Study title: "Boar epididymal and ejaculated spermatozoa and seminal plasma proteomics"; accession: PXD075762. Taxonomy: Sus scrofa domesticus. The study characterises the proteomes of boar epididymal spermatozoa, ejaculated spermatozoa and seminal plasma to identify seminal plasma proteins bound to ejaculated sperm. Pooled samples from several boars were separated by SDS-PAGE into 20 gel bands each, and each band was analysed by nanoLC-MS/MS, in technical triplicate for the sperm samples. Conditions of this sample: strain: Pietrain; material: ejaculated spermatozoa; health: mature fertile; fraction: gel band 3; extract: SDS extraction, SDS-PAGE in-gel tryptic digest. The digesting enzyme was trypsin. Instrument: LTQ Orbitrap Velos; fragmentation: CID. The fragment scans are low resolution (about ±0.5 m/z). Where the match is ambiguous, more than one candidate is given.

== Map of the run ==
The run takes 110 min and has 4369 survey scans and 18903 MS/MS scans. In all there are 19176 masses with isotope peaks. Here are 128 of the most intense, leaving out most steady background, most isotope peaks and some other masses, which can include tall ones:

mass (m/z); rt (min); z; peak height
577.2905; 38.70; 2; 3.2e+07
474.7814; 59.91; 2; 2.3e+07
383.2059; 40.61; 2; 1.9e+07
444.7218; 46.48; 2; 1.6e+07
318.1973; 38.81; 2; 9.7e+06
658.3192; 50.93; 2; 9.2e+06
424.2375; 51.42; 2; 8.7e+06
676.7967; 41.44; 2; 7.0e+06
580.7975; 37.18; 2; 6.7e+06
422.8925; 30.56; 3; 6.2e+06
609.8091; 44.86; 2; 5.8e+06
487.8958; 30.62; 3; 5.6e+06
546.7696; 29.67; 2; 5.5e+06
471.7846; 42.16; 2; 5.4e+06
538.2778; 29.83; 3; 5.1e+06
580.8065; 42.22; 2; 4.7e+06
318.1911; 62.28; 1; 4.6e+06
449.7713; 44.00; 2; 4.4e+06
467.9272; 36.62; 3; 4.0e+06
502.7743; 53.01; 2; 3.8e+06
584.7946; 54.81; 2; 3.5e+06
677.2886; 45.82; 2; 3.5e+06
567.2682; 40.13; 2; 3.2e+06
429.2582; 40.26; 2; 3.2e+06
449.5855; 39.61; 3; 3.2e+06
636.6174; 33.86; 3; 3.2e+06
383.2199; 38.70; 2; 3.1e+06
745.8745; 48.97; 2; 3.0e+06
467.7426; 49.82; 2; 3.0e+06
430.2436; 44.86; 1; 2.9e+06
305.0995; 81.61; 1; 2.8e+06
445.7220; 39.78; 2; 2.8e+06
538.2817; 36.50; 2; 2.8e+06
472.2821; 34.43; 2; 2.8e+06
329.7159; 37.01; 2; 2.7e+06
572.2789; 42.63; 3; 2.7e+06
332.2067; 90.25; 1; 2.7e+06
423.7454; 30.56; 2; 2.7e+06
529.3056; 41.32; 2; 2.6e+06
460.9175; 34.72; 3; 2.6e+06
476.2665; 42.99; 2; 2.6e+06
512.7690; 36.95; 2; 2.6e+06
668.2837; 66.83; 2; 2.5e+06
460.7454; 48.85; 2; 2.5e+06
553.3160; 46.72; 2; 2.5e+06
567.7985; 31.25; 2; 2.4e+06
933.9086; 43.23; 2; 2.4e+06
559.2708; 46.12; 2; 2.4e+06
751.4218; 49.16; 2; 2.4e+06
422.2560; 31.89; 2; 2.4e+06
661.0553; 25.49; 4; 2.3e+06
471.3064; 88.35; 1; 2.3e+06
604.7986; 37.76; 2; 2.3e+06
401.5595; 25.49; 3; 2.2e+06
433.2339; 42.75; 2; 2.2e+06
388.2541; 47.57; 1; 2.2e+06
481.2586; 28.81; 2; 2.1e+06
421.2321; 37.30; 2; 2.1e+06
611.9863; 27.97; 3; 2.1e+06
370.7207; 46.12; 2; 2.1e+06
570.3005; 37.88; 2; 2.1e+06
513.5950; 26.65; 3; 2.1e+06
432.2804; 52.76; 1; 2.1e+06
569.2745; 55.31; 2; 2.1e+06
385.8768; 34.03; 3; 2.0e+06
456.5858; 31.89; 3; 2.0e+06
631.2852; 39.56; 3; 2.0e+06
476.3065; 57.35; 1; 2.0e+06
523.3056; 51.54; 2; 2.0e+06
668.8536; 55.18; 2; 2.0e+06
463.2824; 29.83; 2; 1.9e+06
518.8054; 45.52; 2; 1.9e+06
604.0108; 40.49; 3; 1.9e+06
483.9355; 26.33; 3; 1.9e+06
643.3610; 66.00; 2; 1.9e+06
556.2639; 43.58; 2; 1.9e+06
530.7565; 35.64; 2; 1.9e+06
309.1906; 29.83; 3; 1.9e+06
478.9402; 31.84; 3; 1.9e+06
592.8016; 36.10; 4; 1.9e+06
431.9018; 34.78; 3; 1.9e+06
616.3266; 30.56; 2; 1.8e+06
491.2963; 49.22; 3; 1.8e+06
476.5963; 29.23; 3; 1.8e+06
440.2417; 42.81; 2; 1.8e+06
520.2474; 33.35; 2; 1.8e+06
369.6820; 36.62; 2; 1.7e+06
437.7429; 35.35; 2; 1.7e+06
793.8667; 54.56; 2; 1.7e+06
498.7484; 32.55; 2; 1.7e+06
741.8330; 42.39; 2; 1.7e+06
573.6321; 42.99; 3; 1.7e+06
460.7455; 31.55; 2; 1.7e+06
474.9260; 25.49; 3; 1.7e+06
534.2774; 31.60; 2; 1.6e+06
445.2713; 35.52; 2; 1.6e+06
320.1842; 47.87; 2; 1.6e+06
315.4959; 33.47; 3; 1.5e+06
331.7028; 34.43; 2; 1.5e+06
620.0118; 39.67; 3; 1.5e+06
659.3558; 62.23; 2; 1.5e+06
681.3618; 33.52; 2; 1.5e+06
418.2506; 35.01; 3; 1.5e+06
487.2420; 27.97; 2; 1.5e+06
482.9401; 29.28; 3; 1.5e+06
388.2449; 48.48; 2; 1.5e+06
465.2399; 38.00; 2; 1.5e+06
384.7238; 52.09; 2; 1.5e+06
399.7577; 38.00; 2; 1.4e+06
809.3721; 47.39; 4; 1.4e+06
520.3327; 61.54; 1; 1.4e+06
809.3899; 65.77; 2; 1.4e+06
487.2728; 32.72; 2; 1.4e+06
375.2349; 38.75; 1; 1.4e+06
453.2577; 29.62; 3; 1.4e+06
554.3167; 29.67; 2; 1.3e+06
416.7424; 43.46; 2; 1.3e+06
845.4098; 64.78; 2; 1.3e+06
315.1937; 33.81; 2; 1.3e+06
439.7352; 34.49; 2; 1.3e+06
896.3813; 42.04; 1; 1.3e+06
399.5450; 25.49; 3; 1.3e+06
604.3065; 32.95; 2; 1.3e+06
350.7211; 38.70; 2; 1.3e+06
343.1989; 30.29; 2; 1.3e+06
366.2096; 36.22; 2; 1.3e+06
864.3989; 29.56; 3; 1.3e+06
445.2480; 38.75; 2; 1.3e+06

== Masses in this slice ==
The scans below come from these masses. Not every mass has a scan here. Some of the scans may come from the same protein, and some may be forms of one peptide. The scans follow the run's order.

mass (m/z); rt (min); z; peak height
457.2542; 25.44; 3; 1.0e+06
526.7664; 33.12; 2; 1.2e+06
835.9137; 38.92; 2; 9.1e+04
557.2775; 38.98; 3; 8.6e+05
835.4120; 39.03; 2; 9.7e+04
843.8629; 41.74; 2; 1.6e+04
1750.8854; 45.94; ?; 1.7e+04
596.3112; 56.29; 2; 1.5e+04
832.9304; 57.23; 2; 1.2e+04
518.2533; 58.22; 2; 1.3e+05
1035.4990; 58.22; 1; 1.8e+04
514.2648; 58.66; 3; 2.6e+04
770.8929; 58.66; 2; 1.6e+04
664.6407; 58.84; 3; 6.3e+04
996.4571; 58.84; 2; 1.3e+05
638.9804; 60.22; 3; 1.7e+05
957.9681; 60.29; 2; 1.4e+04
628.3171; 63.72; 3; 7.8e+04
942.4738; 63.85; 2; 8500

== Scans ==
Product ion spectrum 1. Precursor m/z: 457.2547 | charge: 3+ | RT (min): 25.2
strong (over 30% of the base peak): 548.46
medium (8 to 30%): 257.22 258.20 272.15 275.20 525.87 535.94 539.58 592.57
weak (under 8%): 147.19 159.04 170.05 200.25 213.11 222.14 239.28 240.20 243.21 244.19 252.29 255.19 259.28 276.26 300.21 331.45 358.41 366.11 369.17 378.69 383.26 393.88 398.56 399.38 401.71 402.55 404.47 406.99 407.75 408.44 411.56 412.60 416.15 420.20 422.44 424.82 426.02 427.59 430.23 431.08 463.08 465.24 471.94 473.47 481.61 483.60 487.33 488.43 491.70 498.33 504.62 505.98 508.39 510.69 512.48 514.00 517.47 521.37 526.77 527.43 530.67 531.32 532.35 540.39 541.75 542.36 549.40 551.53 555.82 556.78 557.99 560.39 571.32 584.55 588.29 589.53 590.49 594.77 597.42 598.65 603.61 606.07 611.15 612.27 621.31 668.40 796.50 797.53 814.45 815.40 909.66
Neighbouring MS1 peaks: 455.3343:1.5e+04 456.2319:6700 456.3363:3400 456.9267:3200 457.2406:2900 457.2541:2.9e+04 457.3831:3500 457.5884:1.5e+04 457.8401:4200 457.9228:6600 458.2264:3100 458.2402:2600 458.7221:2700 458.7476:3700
Ion assignments:
| m/z | ion |
|---|---|
| 275.20 | y(2) +QK |
| 487.33 | y(4) +PD |
| 588.29 | y(5) +T |
| 814.45 | y(7) +PE |
| 407.75 | y(7)^2 |
| 471.94 | y(8)^2 +K |
| 535.94 | y(9)^2 +K |
| 592.57 | y(10)^2 +L |
| 300.21 | b(2) +WL |
| 548.46 | b(9)^2 |
| 257.22 | y(2)-H2O |
| 258.20 | y(2)-NH3 |
| 272.15 | a(2) |
| 539.58 | b(9)-H2O^2 or b(4)-NH3 |
| 488.43 | y(4)+i |
| 815.40 | y(7)+i |
Proposed sequence: WLKKPETPDQK
Probability: 99%
Other candidates: nothing close

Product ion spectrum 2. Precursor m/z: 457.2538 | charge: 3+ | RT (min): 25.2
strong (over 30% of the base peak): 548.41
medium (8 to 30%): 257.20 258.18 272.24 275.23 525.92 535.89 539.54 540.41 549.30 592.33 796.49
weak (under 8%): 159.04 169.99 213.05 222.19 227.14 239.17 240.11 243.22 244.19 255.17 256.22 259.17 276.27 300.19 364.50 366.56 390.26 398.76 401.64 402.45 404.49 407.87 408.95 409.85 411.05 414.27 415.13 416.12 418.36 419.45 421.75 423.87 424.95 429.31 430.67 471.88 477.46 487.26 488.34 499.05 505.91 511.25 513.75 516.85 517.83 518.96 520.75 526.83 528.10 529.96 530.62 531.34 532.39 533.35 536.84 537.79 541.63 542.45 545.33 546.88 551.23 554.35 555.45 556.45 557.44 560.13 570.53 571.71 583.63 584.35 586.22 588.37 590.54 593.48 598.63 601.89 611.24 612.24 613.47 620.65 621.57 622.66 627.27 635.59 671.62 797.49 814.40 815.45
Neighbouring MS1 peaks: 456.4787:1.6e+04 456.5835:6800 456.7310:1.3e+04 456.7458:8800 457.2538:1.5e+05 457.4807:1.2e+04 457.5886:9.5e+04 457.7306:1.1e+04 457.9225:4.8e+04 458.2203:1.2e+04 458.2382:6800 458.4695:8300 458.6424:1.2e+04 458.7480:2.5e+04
The same precursor as scan 1 and at about the same time. Recurring here: scan 1's b(2), b(9)^2, y(2), y(4), y(5), y(7), y(9)^2 and y(10)^2.
Ion assignments:
| m/z | ion |
|---|---|
| 275.23 | y(2) +QK |
| 487.26 | y(4) +PD |
| 588.37 | y(5) +T |
| 814.40 | y(7) +PE |
| 535.89 | y(9)^2 +KK |
| 592.33 | y(10)^2 +L |
| 300.19 | b(2) +WL |
| 556.45 | b(4) +KK |
| 548.41 | b(9)^2 |
| 257.20 | y(2)-H2O |
| 258.18 | y(2)-NH3 |
| 796.49 | y(7)-H2O |
| 272.24 | a(2) |
| 539.54 | b(9)-H2O^2 or b(4)-NH3 |
| 488.34 | y(4)+i |
| 557.44 | b(4)+i |
| 797.49 | y(7)-H2O+i |
| 815.45 | y(7)+i |
Proposed sequence: WLKKPETPDQK
Probability: 99%
Other candidates: nothing close

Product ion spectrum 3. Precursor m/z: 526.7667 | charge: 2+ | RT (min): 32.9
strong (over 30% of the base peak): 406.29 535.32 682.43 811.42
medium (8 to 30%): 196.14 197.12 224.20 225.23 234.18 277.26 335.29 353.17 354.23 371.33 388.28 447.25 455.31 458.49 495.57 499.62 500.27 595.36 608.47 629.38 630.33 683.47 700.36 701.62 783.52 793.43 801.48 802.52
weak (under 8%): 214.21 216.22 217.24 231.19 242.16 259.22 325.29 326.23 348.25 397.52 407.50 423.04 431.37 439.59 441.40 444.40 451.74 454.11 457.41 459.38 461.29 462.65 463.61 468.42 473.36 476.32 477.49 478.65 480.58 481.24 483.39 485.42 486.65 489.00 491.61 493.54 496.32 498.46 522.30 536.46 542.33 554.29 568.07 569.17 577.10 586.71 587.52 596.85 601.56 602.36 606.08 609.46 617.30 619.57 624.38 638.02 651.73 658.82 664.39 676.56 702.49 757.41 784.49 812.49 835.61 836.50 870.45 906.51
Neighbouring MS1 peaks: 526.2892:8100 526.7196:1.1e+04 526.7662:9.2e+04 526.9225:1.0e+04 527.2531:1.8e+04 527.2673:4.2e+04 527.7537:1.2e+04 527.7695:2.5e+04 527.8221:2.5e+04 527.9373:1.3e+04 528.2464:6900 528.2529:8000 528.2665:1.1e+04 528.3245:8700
Ion assignments:
| m/z | ion |
|---|---|
| 234.18 | y(2) +SK |
| 335.29 | y(3) +T |
| 406.29 | y(4) +A |
| 535.32 | y(5) +E |
| 682.43 | y(6) +F |
| 811.42 | y(7) +E |
| 242.16 | b(2) +QL |
| 371.33 | b(3) +E |
| 216.22 | y(2)-H2O |
| 388.28 | y(4)-H2O |
| 664.39 | y(6)-H2O |
| 793.43 | y(7)-H2O |
| 224.20 | b(2)-H2O |
| 353.17 | b(3)-H2O |
| 354.23 | b(3)-NH3 |
| 500.27 | b(4)-H2O |
| 629.38 | b(5)-H2O |
| 700.36 | b(6)-H2O |
| 801.48 | b(7)-H2O |
| 214.21 | a(2) |
| 536.46 | y(5)+i |
| 683.47 | y(6)+i |
| 812.49 | y(7)+i |
Proposed sequence: QLEFEATSK
Probability: 99%
Other candidates: nothing close

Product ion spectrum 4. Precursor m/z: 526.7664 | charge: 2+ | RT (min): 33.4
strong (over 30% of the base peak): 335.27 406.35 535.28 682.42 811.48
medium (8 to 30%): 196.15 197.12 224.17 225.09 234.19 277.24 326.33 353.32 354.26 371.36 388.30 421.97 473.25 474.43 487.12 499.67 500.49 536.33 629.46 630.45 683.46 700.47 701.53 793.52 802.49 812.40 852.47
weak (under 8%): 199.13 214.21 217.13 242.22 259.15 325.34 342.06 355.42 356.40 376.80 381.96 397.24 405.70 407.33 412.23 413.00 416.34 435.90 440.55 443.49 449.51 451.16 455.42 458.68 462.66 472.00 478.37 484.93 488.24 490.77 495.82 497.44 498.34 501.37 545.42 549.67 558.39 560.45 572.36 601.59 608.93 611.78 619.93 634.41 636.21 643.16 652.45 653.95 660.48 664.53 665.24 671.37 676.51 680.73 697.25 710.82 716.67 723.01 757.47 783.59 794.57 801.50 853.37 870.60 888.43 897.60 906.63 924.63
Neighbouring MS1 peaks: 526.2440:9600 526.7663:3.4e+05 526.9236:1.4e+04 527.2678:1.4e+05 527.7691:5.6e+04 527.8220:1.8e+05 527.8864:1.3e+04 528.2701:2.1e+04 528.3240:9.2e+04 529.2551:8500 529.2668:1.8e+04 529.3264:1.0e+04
The same precursor as scan 3 and at about the same time. The peaks in common include that scan's b(2), b(3), y(2), y(3), y(4), y(5), y(6) and y(7).
Ion assignments:
| m/z | ion |
|---|---|
| 234.19 | y(2) +SK |
| 335.27 | y(3) +T |
| 406.35 | y(4) +A |
| 535.28 | y(5) +E |
| 682.42 | y(6) +F |
| 811.48 | y(7) +E |
| 242.22 | b(2) +QL |
| 371.36 | b(3) +E |
| 388.30 | y(4)-H2O |
| 224.17 | b(2)-H2O |
| 353.32 | b(3)-H2O |
| 354.26 | b(3)-NH3 |
| 700.47 | b(6)-H2O |
| 801.50 | b(7)-H2O |
| 802.49 | b(7)-NH3 |
| 888.43 | b(8)-H2O |
| 214.21 | a(2) |
| 355.42 | b(3)-NH3+i |
| 407.33 | y(4)+i |
| 536.33 | y(5)+i |
| 683.46 | y(6)+i |
| 812.40 | y(7)+i |
Proposed sequence: QLEFEATSK
Probability: 99%
Other candidates: nothing close

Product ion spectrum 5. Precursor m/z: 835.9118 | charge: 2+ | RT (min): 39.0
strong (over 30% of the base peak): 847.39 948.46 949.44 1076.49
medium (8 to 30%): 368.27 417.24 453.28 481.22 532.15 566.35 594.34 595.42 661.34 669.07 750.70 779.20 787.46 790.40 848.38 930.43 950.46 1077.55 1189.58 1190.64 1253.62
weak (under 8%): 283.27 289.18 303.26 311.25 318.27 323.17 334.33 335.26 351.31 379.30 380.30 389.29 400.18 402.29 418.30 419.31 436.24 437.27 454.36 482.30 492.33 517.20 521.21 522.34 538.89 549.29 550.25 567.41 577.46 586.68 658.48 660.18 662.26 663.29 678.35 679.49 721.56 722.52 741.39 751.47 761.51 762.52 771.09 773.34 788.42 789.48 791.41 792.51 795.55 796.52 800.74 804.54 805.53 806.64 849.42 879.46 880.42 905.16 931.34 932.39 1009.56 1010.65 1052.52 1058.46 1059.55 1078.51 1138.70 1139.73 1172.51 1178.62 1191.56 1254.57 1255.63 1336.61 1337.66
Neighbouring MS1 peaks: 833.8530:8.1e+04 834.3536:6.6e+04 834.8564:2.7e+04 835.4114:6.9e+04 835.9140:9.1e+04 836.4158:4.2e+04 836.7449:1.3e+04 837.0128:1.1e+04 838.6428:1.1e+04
Ion assignments:
| m/z | ion |
|---|---|
| 417.24 | y(3) +NQR |
| 532.15 | y(4) +D |
| 661.34 | y(5) +E |
| 790.40 | y(6) +E |
| 847.39 | y(7) +G |
| 948.46 | y(8) +T |
| 1076.49 | y(9) +K |
| 538.89 | y(9)^2 |
| 1189.58 | y(10) +L |
| 595.42 | y(10)^2 |
| 1336.61 | y(11) +F |
| 669.07 | y(11)^2 |
| 750.70 | y(12)^2 +Y |
| 779.20 | y(13)^2 +G |
| 334.33 | b(3) +LGY |
| 481.22 | b(4) +F |
| 594.34 | b(5) +L |
| 722.52 | b(6) +K |
| 880.42 | b(8) +TG |
| 1009.56 | b(9) +E |
| 1138.70 | b(10) +E |
| 1253.62 | b(11) +D |
| 930.43 | y(8)-H2O |
| 1058.46 | y(9)-H2O |
| 1059.55 | y(9)-NH3 |
| 805.53 | b(7)-H2O |
| 453.28 | a(4) |
| 566.35 | a(5) |
| 795.55 | a(7) |
| 418.30 | y(3)+i |
| 482.30 | b(4)+i |
| 662.26 | y(5)+i |
| 791.41 | y(6)+i |
| 806.64 | b(7)-H2O+i |
| 848.38 | y(7)+i |
| 949.44 | y(8)+i |
| 1010.65 | b(9)+i |
| 1077.55 | y(9)+i |
| 1139.73 | b(10)+i |
| 1190.64 | y(10)+i |
| 1254.57 | b(11)+i |
| 1337.66 | y(11)+i |
Proposed sequence: LGYFLKTGEEDNQR picked at isotope +1
Probability: 99%
Other candidates: nothing close

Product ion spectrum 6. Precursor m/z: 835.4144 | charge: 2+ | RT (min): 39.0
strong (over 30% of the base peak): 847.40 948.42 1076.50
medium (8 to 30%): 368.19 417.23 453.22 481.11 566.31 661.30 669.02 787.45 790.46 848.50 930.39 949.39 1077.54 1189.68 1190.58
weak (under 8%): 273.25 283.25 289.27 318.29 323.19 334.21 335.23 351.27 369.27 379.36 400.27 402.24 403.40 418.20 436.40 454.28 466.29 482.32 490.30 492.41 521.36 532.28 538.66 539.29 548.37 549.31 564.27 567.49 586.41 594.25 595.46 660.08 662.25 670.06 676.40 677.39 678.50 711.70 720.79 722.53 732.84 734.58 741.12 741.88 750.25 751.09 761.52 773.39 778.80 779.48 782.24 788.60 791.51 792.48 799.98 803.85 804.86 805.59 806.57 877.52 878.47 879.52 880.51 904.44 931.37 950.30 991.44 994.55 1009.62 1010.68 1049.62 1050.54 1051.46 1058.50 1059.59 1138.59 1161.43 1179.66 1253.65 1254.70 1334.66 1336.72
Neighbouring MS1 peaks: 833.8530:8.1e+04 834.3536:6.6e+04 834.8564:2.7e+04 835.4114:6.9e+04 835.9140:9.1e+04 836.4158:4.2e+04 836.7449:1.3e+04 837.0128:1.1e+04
Ion assignments:
| m/z | ion |
|---|---|
| 417.23 | y(3) +NQR |
| 532.28 | y(4) +D |
| 661.30 | y(5) +E |
| 790.46 | y(6) +E |
| 847.40 | y(7) +G |
| 948.42 | y(8) +T |
| 1076.50 | y(9) +K |
| 1189.68 | y(10) +L |
| 1336.72 | y(11) +F |
| 669.02 | y(11)^2 |
| 334.21 | b(3) +LGY |
| 481.11 | b(4) +F |
| 722.53 | b(6) +LK |
| 880.51 | b(8) +TG |
| 1009.62 | b(9) +E |
| 1138.59 | b(10) +E |
| 1253.65 | b(11) +D |
| 400.27 | y(3)-NH3 |
| 773.39 | y(6)-NH3 |
| 930.39 | y(8)-H2O |
| 1058.50 | y(9)-H2O |
| 1059.59 | y(9)-NH3 |
| 453.22 | a(4) |
| 566.31 | a(5) |
| 418.20 | y(3)+i |
| 662.25 | y(5)+i |
| 791.51 | y(6)+i |
| 848.50 | y(7)+i |
| 949.39 | y(8)+i |
| 1010.68 | b(9)+i |
| 1077.54 | y(9)+i |
| 1190.58 | y(10)+i |
| 1254.70 | b(11)+i |
Proposed sequence: LGYFLKTGEEDNQR
Probability: 99%
Other candidates: nothing close

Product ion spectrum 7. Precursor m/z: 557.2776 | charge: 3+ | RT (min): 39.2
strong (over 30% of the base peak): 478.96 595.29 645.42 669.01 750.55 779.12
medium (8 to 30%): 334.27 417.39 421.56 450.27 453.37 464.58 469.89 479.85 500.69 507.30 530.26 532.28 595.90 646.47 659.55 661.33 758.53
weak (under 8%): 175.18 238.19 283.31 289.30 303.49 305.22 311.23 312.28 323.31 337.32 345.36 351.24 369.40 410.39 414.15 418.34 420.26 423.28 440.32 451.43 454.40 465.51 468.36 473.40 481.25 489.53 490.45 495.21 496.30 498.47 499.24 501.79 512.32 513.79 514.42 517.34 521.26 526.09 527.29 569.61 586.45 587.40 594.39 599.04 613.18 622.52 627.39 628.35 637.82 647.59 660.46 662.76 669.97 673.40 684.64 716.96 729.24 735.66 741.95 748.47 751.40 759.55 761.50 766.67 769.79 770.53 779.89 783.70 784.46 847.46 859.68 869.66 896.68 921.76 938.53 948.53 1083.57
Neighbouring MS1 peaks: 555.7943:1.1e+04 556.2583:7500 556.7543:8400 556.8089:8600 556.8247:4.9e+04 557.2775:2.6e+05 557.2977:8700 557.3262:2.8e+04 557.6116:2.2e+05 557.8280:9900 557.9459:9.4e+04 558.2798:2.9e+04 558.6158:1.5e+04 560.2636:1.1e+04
Same neutral mass as scan 6, at another charge and at about the same time. Recurring here: scan 6's b(3), b(4), y(3), y(4), y(5), y(7), y(8) and y(11)^2.
Ion assignments:
| m/z | ion |
|---|---|
| 175.18 | y(1) +R |
| 417.39 | y(3) +NQ |
| 532.28 | y(4) +D |
| 661.33 | y(5) +E |
| 847.46 | y(7) +GE |
| 948.53 | y(8) +T |
| 595.29 | y(10)^2 +LK |
| 669.01 | y(11)^2 +F |
| 750.55 | y(12)^2 +Y |
| 500.69 | y(12)^3 |
| 779.12 | y(13)^2 +G |
| 334.27 | b(3) +LGY |
| 481.25 | b(4) +F |
| 594.39 | b(5) +L |
| 627.39 | b(11)^2 |
| 748.47 | b(13)^2 +NQ |
| 453.37 | a(4) |
| 418.34 | y(3)+i |
Proposed sequence: LGYFLKTGEEDNQR
Probability: 99%
Other candidates: nothing close

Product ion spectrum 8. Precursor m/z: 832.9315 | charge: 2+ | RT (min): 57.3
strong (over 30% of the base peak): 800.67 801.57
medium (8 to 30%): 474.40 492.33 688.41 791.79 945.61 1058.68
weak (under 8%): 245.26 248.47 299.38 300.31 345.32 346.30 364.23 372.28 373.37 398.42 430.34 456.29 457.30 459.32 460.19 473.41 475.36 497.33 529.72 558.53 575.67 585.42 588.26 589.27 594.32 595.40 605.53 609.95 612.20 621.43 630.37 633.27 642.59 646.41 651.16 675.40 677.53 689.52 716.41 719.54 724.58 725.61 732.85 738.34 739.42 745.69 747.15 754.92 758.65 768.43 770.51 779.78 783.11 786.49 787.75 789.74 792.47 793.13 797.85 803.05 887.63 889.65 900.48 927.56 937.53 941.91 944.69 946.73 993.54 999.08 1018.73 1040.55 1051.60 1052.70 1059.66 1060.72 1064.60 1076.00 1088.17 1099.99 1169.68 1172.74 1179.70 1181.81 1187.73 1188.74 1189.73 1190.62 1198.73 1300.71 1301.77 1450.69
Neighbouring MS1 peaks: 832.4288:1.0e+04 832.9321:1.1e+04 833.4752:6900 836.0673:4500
Ion assignments:
| m/z | ion |
|---|---|
| 345.32 | y(3) +AVR |
| 474.40 | y(4) +E |
| 688.41 | y(6) +VD |
| 945.61 | y(8) +EK |
| 473.41 | y(8)^2 |
| 1058.68 | y(9) +I |
| 1187.73 | y(10) +E |
| 724.58 | y(12)^2 +FL |
| 719.54 | b(6) |
| 1190.62 | b(10) |
| 456.29 | y(4)-H2O |
| 927.56 | y(8)-H2O |
| 1169.68 | y(10)-H2O |
| 459.32 | b(4)-H2O |
| 588.26 | b(5)-H2O |
| 1172.74 | b(10)-H2O |
| 460.19 | b(4)-H2O+i |
| 475.36 | y(4)+i |
| 689.52 | y(6)+i |
| 946.73 | y(8)+i |
| 1059.66 | y(9)+i |
| 1188.74 | y(10)+i |
Proposed sequence: ESFLEIEKVDEAVR picked at isotope +1
Probability: 99%
Other candidates: nothing close

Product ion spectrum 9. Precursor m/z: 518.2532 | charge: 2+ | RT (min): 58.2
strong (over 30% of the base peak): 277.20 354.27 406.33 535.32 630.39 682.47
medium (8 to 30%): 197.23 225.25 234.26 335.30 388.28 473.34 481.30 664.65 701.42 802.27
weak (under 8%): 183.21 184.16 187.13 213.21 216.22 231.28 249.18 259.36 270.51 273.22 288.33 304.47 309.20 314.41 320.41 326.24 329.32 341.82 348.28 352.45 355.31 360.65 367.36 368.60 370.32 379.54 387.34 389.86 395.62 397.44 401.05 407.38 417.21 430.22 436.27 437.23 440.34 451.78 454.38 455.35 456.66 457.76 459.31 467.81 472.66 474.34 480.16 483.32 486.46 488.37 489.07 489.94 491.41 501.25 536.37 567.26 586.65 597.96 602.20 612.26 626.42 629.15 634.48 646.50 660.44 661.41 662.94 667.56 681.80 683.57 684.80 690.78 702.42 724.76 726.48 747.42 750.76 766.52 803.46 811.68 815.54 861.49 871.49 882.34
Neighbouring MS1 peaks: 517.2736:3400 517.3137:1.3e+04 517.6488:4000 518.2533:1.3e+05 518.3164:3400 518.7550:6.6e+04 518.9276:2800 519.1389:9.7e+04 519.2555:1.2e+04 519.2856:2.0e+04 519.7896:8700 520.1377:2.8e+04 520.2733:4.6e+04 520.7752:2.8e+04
Relative to scan 4, the neutral mass is about 17.03 Da lighter. The peaks in common include scan 4's y(2), y(3), y(4), y(5) and y(6). Shifted by that mass: that scan's b(2) to 225.25, b(3) to 354.27.
Ion assignments:
| m/z | ion |
|---|---|
| 234.26 | y(2) +SK |
| 335.30 | y(3) +T |
| 406.33 | y(4) +A |
| 535.32 | y(5) +E |
| 682.47 | y(6) +F |
| 225.25 | b(2) +[Gln->pyro-Glu]-QL |
| 354.27 | b(3) +E |
| 501.25 | b(4) +F |
| 630.39 | b(5) +E |
| 701.42 | b(6) +A |
| 216.22 | y(2)-H2O |
| 388.28 | y(4)-H2O |
| 483.32 | b(4)-H2O |
| 871.49 | b(8)-H2O |
| 197.23 | a(2) |
| 326.24 | a(3) |
| 473.34 | a(4) |
| 355.31 | b(3)+i |
| 407.38 | y(4)+i |
| 536.37 | y(5)+i |
| 683.57 | y(6)+i |
| 702.42 | b(6)+i |
Proposed sequence: [Gln->pyro-Glu]-QLEFEATSK
Probability: 99%
Other candidates: nothing close

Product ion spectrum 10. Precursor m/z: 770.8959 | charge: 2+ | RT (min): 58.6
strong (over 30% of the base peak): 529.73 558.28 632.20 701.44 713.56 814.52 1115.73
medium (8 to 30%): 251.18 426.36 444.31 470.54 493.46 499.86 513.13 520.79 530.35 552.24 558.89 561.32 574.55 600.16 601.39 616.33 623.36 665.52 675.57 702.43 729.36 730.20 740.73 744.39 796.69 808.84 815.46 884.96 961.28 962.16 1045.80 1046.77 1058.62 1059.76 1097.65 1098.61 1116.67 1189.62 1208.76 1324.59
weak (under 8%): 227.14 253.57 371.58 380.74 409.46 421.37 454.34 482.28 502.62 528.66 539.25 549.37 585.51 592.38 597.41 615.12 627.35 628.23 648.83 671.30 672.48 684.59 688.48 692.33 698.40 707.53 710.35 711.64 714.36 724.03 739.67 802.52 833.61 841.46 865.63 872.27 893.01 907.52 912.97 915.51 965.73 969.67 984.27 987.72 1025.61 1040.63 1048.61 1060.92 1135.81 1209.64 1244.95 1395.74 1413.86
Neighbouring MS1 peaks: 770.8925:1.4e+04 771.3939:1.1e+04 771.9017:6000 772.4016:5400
Ion assignments:
| m/z | ion |
|---|---|
| 444.31 | y(4) |
| 701.44 | y(6) +TR |
| 814.52 | y(7) +L |
| 1058.62 | y(9) +PF |
| 529.73 | y(9)^2 |
| 1115.73 | y(10) +G |
| 558.28 | y(10)^2 |
| 632.20 | y(11)^2 +F |
| 713.56 | y(12)^2 +Y |
| 1040.63 | y(9)-H2O |
| 251.18 | a(2) |
| 552.24 | a(5) |
| 426.36 | y(4)-H2O or b(3) |
| 1097.65 | b(9) or y(10)-H2O |
| 702.43 | y(6)+i |
| 815.46 | y(7)+i |
| 1059.76 | y(9)+i |
| 1116.67 | y(10)+i |
Proposed sequence: DYFGPFLTRPEAK
Probability: 99%
Other candidates: nothing close

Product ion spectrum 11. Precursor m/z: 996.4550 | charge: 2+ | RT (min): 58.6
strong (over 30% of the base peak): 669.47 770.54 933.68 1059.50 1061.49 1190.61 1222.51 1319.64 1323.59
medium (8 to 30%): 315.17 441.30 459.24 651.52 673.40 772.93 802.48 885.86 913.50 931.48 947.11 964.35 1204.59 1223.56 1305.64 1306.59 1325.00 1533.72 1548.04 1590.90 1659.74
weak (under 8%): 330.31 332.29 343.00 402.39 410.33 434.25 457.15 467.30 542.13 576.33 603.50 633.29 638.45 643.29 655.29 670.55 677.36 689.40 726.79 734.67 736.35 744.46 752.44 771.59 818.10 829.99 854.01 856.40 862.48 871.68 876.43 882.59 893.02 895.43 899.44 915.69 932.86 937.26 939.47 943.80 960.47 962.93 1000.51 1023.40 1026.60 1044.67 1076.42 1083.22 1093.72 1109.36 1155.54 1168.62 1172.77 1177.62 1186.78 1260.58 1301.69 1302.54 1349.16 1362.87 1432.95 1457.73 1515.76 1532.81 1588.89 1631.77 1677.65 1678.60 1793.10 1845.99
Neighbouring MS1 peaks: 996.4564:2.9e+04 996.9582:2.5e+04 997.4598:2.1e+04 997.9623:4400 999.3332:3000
Ion assignments:
| m/z | ion |
|---|---|
| 315.17 | y(3) +PAK |
| 402.39 | y(4) +S |
| 459.24 | y(5) +G |
| 669.47 | y(7) +PI |
| 770.54 | y(8) +T |
| 933.68 | y(9) +Y |
| 467.30 | y(9)^2 |
| 1061.49 | y(10) +Q |
| 1190.61 | y(11) +E |
| 1319.64 | y(12) +E |
| 1432.95 | y(13) +I |
| 1548.04 | y(14) +D |
| 673.40 | b(6) |
| 802.48 | b(7) +E |
| 931.48 | b(8) +E |
| 1059.50 | b(9) +Q |
| 1222.51 | b(10) +Y |
| 1323.59 | b(11) +T |
| 1533.72 | b(13) +PI |
| 1590.90 | b(14) +G |
| 1677.65 | b(15) +S |
| 1845.99 | b(17) +PA |
| 441.30 | y(5)-H2O |
| 752.44 | y(8)-H2O |
| 915.69 | y(9)-H2O |
| 1044.67 | y(10)-NH3 |
| 1172.77 | y(11)-H2O |
| 1301.69 | y(12)-H2O |
| 542.13 | b(5)-H2O |
| 655.29 | b(6)-H2O |
| 913.50 | b(8)-H2O |
| 1204.59 | b(10)-H2O |
| 1305.64 | b(11)-H2O |
| 1515.76 | b(13)-H2O |
| 1659.74 | b(15)-H2O |
| 651.52 | y(7)-H2O or y(12)-H2O^2 |
| 670.55 | y(7)+i |
| 771.59 | y(8)+i |
| 1223.56 | b(10)+i |
| 1678.60 | b(15)+i |
Proposed sequence: DAEEDIEEQYTPIGSPAK
Probability: 99%
Other candidates: nothing close

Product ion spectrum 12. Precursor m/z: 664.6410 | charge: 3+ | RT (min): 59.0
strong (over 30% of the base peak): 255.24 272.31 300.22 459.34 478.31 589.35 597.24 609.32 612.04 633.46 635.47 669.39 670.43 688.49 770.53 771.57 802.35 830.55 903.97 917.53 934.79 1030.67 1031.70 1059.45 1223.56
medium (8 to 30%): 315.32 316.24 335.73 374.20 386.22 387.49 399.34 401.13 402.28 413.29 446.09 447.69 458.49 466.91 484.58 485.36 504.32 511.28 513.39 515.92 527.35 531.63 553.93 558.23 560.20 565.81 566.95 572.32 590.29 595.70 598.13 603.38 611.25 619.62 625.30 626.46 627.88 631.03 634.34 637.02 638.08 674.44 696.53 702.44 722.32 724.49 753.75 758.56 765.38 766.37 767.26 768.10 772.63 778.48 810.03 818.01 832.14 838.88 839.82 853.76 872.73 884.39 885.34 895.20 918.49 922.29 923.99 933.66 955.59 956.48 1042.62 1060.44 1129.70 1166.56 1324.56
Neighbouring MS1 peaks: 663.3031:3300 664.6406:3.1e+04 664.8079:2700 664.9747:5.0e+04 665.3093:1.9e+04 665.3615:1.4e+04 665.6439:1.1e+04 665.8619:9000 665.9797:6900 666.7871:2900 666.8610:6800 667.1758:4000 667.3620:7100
The same neutral mass as scan 11, at another charge and at about the same time. Recurring here: scan 11's b(7), b(9), y(3), y(4), y(5), y(7) and y(8).
Ion assignments:
| m/z | ion |
|---|---|
| 315.32 | y(3) +PAK |
| 402.28 | y(4) +S |
| 459.34 | y(5) +G |
| 572.32 | y(6) +I |
| 669.39 | y(7) +P |
| 770.53 | y(8) +T |
| 560.20 | b(5) |
| 802.35 | b(7) +IE |
| 1059.45 | b(9) +EQ |
| 612.04 | b(10)^2 +Y |
| 758.56 | b(13)-H2O^2 |
| 1060.44 | b(9)+i |
Proposed sequence: DAEEDIEEQYTPIGSPAK
Probability: 99%
Other candidates: nothing close

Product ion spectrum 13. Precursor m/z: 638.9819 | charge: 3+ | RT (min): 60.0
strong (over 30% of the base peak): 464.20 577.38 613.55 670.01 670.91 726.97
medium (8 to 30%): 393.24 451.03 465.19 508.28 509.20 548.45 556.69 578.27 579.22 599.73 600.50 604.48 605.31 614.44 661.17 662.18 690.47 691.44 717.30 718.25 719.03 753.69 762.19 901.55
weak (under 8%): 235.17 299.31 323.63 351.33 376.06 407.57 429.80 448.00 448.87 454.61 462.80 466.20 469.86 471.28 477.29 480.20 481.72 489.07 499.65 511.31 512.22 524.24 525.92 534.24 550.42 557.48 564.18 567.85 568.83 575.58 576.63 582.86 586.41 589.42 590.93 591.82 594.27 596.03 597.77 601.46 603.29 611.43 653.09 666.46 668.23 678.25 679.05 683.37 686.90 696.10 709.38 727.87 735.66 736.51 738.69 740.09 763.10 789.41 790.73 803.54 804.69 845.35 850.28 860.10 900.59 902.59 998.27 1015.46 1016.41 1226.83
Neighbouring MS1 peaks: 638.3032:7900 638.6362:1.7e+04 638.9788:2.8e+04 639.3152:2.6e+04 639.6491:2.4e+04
Ion assignments:
| m/z | ion |
|---|---|
| 393.24 | y(2) +W[Dioxidation]R |
| 464.20 | y(3) +A |
| 577.38 | y(4) +L |
| 690.47 | y(5) +L |
| 803.54 | y(6) +L |
| 900.59 | y(7) +P |
| 599.73 | y(10)^2 +PSN |
| 717.30 | b(6) |
| 901.55 | b(8) +PS |
| 1015.46 | b(9) +N |
| 556.69 | b(10)^2 +P |
| 613.55 | b(11)^2 +L |
| 670.01 | b(12)^2 +L |
| 762.19 | b(14)^2 +LA |
| 604.48 | b(11)-H2O^2 |
| 451.03 | y(7)^2 or b(8)^2 |
| 508.28 | b(9)^2 or y(8)^2 |
| 465.19 | y(3)+i |
| 578.27 | y(4)+i |
| 902.59 | b(8)+i |
Proposed sequence: HQGYC[Carbamidomethyl]APSNPLLLAW[Dioxidation]R
Probability: 90%
Other candidates: nothing close

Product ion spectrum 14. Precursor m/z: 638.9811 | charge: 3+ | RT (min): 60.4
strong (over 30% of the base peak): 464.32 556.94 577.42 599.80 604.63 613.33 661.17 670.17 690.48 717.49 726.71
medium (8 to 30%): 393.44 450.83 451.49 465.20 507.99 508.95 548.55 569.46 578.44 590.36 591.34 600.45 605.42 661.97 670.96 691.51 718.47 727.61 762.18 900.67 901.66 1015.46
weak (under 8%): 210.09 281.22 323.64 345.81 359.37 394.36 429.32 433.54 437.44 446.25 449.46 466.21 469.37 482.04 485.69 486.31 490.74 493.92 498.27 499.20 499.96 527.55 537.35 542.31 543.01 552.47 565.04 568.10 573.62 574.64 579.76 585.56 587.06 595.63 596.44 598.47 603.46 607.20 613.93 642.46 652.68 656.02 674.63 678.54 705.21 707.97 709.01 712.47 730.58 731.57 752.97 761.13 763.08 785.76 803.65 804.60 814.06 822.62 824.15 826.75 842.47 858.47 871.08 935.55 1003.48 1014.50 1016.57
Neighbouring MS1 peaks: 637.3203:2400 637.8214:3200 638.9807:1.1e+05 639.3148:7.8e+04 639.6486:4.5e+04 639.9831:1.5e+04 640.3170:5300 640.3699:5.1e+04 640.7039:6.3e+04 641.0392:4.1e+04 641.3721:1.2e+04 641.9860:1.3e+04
The same precursor as scan 13 and at about the same time. Recurring here: scan 13's b(12)^2, b(14)^2, y(3), y(4), y(5), y(6), y(7) and y(10)^2.
Ion assignments:
| m/z | ion |
|---|---|
| 464.32 | y(3) +AW[Dioxidation]R |
| 577.42 | y(4) +L |
| 690.48 | y(5) +L |
| 803.65 | y(6) +L |
| 900.67 | y(7) +P |
| 450.83 | y(7)^2 |
| 507.99 | y(8)^2 +N |
| 599.80 | y(10)^2 +PS |
| 486.31 | b(4) |
| 451.49 | b(8)^2 |
| 1015.46 | b(9) +N |
| 556.94 | b(10)^2 +P |
| 613.33 | b(11)^2 +L |
| 670.17 | b(12)^2 +L |
| 726.71 | b(13)^2 +L |
| 762.18 | b(14)^2 +A |
| 717.49 | b(6) or b(13)-H2O^2 |
| 465.20 | y(3)+i |
| 578.44 | y(4)+i |
| 691.51 | y(5)+i |
| 901.66 | y(7)+i |
| 1016.57 | b(9)+i |
Proposed sequence: HQGYC[Carbamidomethyl]APSNPLLLAW[Dioxidation]R
Probability: 90%
Other candidates: nothing close

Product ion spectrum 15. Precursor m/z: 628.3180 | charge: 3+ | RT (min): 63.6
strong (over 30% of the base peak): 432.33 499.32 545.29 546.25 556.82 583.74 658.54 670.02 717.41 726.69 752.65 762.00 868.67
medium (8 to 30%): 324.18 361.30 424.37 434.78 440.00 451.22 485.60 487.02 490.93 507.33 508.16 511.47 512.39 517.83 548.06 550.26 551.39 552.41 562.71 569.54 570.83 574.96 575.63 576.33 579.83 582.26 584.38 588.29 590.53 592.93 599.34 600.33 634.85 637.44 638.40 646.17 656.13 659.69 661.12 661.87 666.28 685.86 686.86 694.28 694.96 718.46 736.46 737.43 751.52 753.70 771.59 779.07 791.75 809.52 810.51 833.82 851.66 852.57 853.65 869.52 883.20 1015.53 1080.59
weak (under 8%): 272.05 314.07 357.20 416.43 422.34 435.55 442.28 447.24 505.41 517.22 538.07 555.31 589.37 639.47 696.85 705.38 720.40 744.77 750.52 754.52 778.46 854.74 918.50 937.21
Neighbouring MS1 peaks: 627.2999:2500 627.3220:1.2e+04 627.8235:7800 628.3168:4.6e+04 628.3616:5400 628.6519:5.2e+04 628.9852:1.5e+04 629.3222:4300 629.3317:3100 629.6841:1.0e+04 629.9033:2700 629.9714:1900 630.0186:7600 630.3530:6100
Against scan 14, the neutral mass is about 31.99 Da lighter. Recurring here: that scan's b(8)^2, b(9), b(10)^2, b(12)^2, b(13)^2 and b(14)^2. Shifted by that mass: scan 14's y(3) to 432.33, y(4) to 545.29, y(5) to 658.54, y(6) to 771.59, y(7) to 868.67.
Ion assignments:
| m/z | ion |
|---|---|
| 361.30 | y(2) +WR |
| 432.33 | y(3) +A |
| 545.29 | y(4) +L |
| 658.54 | y(5) +L |
| 771.59 | y(6) +L |
| 868.67 | y(7) +P |
| 583.74 | y(10)^2 +PSN |
| 809.52 | y(14)^2 |
| 717.41 | b(6) |
| 451.22 | b(8)^2 +PS |
| 1015.53 | b(9) +N |
| 556.82 | b(10)^2 +P |
| 670.02 | b(12)^2 +LL |
| 726.69 | b(13)^2 +L |
| 762.00 | b(14)^2 +A |
| 442.28 | b(8)-H2O^2 |
| 499.32 | b(9)-H2O^2 |
| 659.69 | y(5)+i |
| 718.46 | b(6)+i |
| 869.52 | y(7)+i |
Proposed sequence: HQGYC[Carbamidomethyl]APSNPLLLAWR
Probability: 99%
Other candidates: nothing close

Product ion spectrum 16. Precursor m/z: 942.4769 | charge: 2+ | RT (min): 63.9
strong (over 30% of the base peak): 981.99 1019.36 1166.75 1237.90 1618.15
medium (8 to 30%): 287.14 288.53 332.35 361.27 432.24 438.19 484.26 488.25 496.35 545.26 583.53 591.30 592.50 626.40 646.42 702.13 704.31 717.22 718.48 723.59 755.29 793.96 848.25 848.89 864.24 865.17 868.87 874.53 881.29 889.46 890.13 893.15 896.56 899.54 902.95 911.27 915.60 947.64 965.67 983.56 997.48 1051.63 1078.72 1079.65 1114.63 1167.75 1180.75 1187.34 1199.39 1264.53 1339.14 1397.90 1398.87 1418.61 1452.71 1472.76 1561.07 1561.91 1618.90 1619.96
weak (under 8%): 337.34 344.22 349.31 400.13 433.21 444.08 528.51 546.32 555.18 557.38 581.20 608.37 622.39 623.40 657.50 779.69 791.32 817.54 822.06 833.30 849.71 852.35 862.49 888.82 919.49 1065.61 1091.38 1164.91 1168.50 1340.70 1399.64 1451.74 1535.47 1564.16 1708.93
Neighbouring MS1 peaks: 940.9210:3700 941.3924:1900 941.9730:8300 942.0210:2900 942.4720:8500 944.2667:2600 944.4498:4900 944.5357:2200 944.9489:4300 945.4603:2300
Ion assignments:
| m/z | ion |
|---|---|
| 361.27 | y(2) +WR |
| 432.24 | y(3) +A |
| 545.26 | y(4) +L |
| 868.87 | y(7) +PLL |
| 1166.75 | y(10) +PSN |
| 1237.90 | y(11) +A |
| 1397.90 | y(12) +C[Carbamidomethyl] |
| 1561.07 | y(13) +Y |
| 1618.15 | y(14) +G |
| 646.42 | b(5) |
| 717.22 | b(6) +A |
| 1451.74 | b(13) |
| 1708.93 | b(15) +AW |
| 344.22 | y(2)-NH3 |
| 528.51 | y(4)-NH3 |
| 965.67 | y(8)-NH3 |
| 1051.63 | y(9)-H2O |
| 997.48 | b(9)-H2O |
| 546.32 | y(4)+i |
| 1167.75 | y(10)+i |
| 1398.87 | y(12)+i |
| 1561.91 | y(13)+i |
Proposed sequence: HQGYC[Carbamidomethyl]APSNPLLLAWR picked at isotope +1
Probability: 99%
Other candidates: nothing close

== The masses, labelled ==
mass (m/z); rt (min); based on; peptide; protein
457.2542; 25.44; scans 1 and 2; WLKKPETPDQK; SSD domain-containing protein (A0A8D0Z467)
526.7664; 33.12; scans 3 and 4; QLEFEATSK; SSD domain-containing protein (A0A8D0Z467)
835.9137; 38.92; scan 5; LGYFLKTGEEDNQR picked at isotope +1; SSD domain-containing protein (A0A8D0Z467)
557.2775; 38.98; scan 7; LGYFLKTGEEDNQR; SSD domain-containing protein (A0A8D0Z467)
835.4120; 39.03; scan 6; LGYFLKTGEEDNQR; SSD domain-containing protein (A0A8D0Z467)
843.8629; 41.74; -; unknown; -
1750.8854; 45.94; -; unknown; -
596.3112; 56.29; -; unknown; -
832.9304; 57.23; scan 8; ESFLEIEKVDEAVR picked at isotope +1; SSD domain-containing protein (A0A8D0Z467)
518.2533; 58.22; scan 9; [Gln->pyro-Glu]-QLEFEATSK; SSD domain-containing protein (A0A8D0Z467)
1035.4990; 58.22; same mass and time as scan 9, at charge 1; [Gln->pyro-Glu]-QLEFEATSK; SSD domain-containing protein (A0A8D0Z467)
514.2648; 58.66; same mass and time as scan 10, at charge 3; DYFGPFLTRPEAK; SSD domain-containing protein (A0A8D0Z467)
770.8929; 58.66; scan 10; DYFGPFLTRPEAK; SSD domain-containing protein (A0A8D0Z467)
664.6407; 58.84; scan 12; DAEEDIEEQYTPIGSPAK; SSD domain-containing protein (A0A8D0Z467)
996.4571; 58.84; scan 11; DAEEDIEEQYTPIGSPAK; SSD domain-containing protein (A0A8D0Z467)
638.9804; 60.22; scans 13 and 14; HQGYC[Carbamidomethyl]APSNPLLLAW[Dioxidation]R; SSD domain-containing protein (A0A8D0Z467)
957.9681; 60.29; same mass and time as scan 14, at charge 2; HQGYC[Carbamidomethyl]APSNPLLLAW[Dioxidation]R; SSD domain-containing protein (A0A8D0Z467)
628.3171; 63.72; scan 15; HQGYC[Carbamidomethyl]APSNPLLLAWR; SSD domain-containing protein (A0A8D0Z467)
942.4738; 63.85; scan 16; HQGYC[Carbamidomethyl]APSNPLLLAWR picked at isotope +1; SSD domain-containing protein (A0A8D0Z467)

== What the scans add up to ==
- Scans 1, 2, 3, 4, 5, 6, 7, 8, 9, 10, 11, 12, 13, 14, 15 and 16: 7 peptides of SSD domain-containing protein (A0A8D0Z467). These scans cover residues 133-150, 195-208, 229-244, 295-308, 343-351, 521-531 and 563-575 of its 923 residues.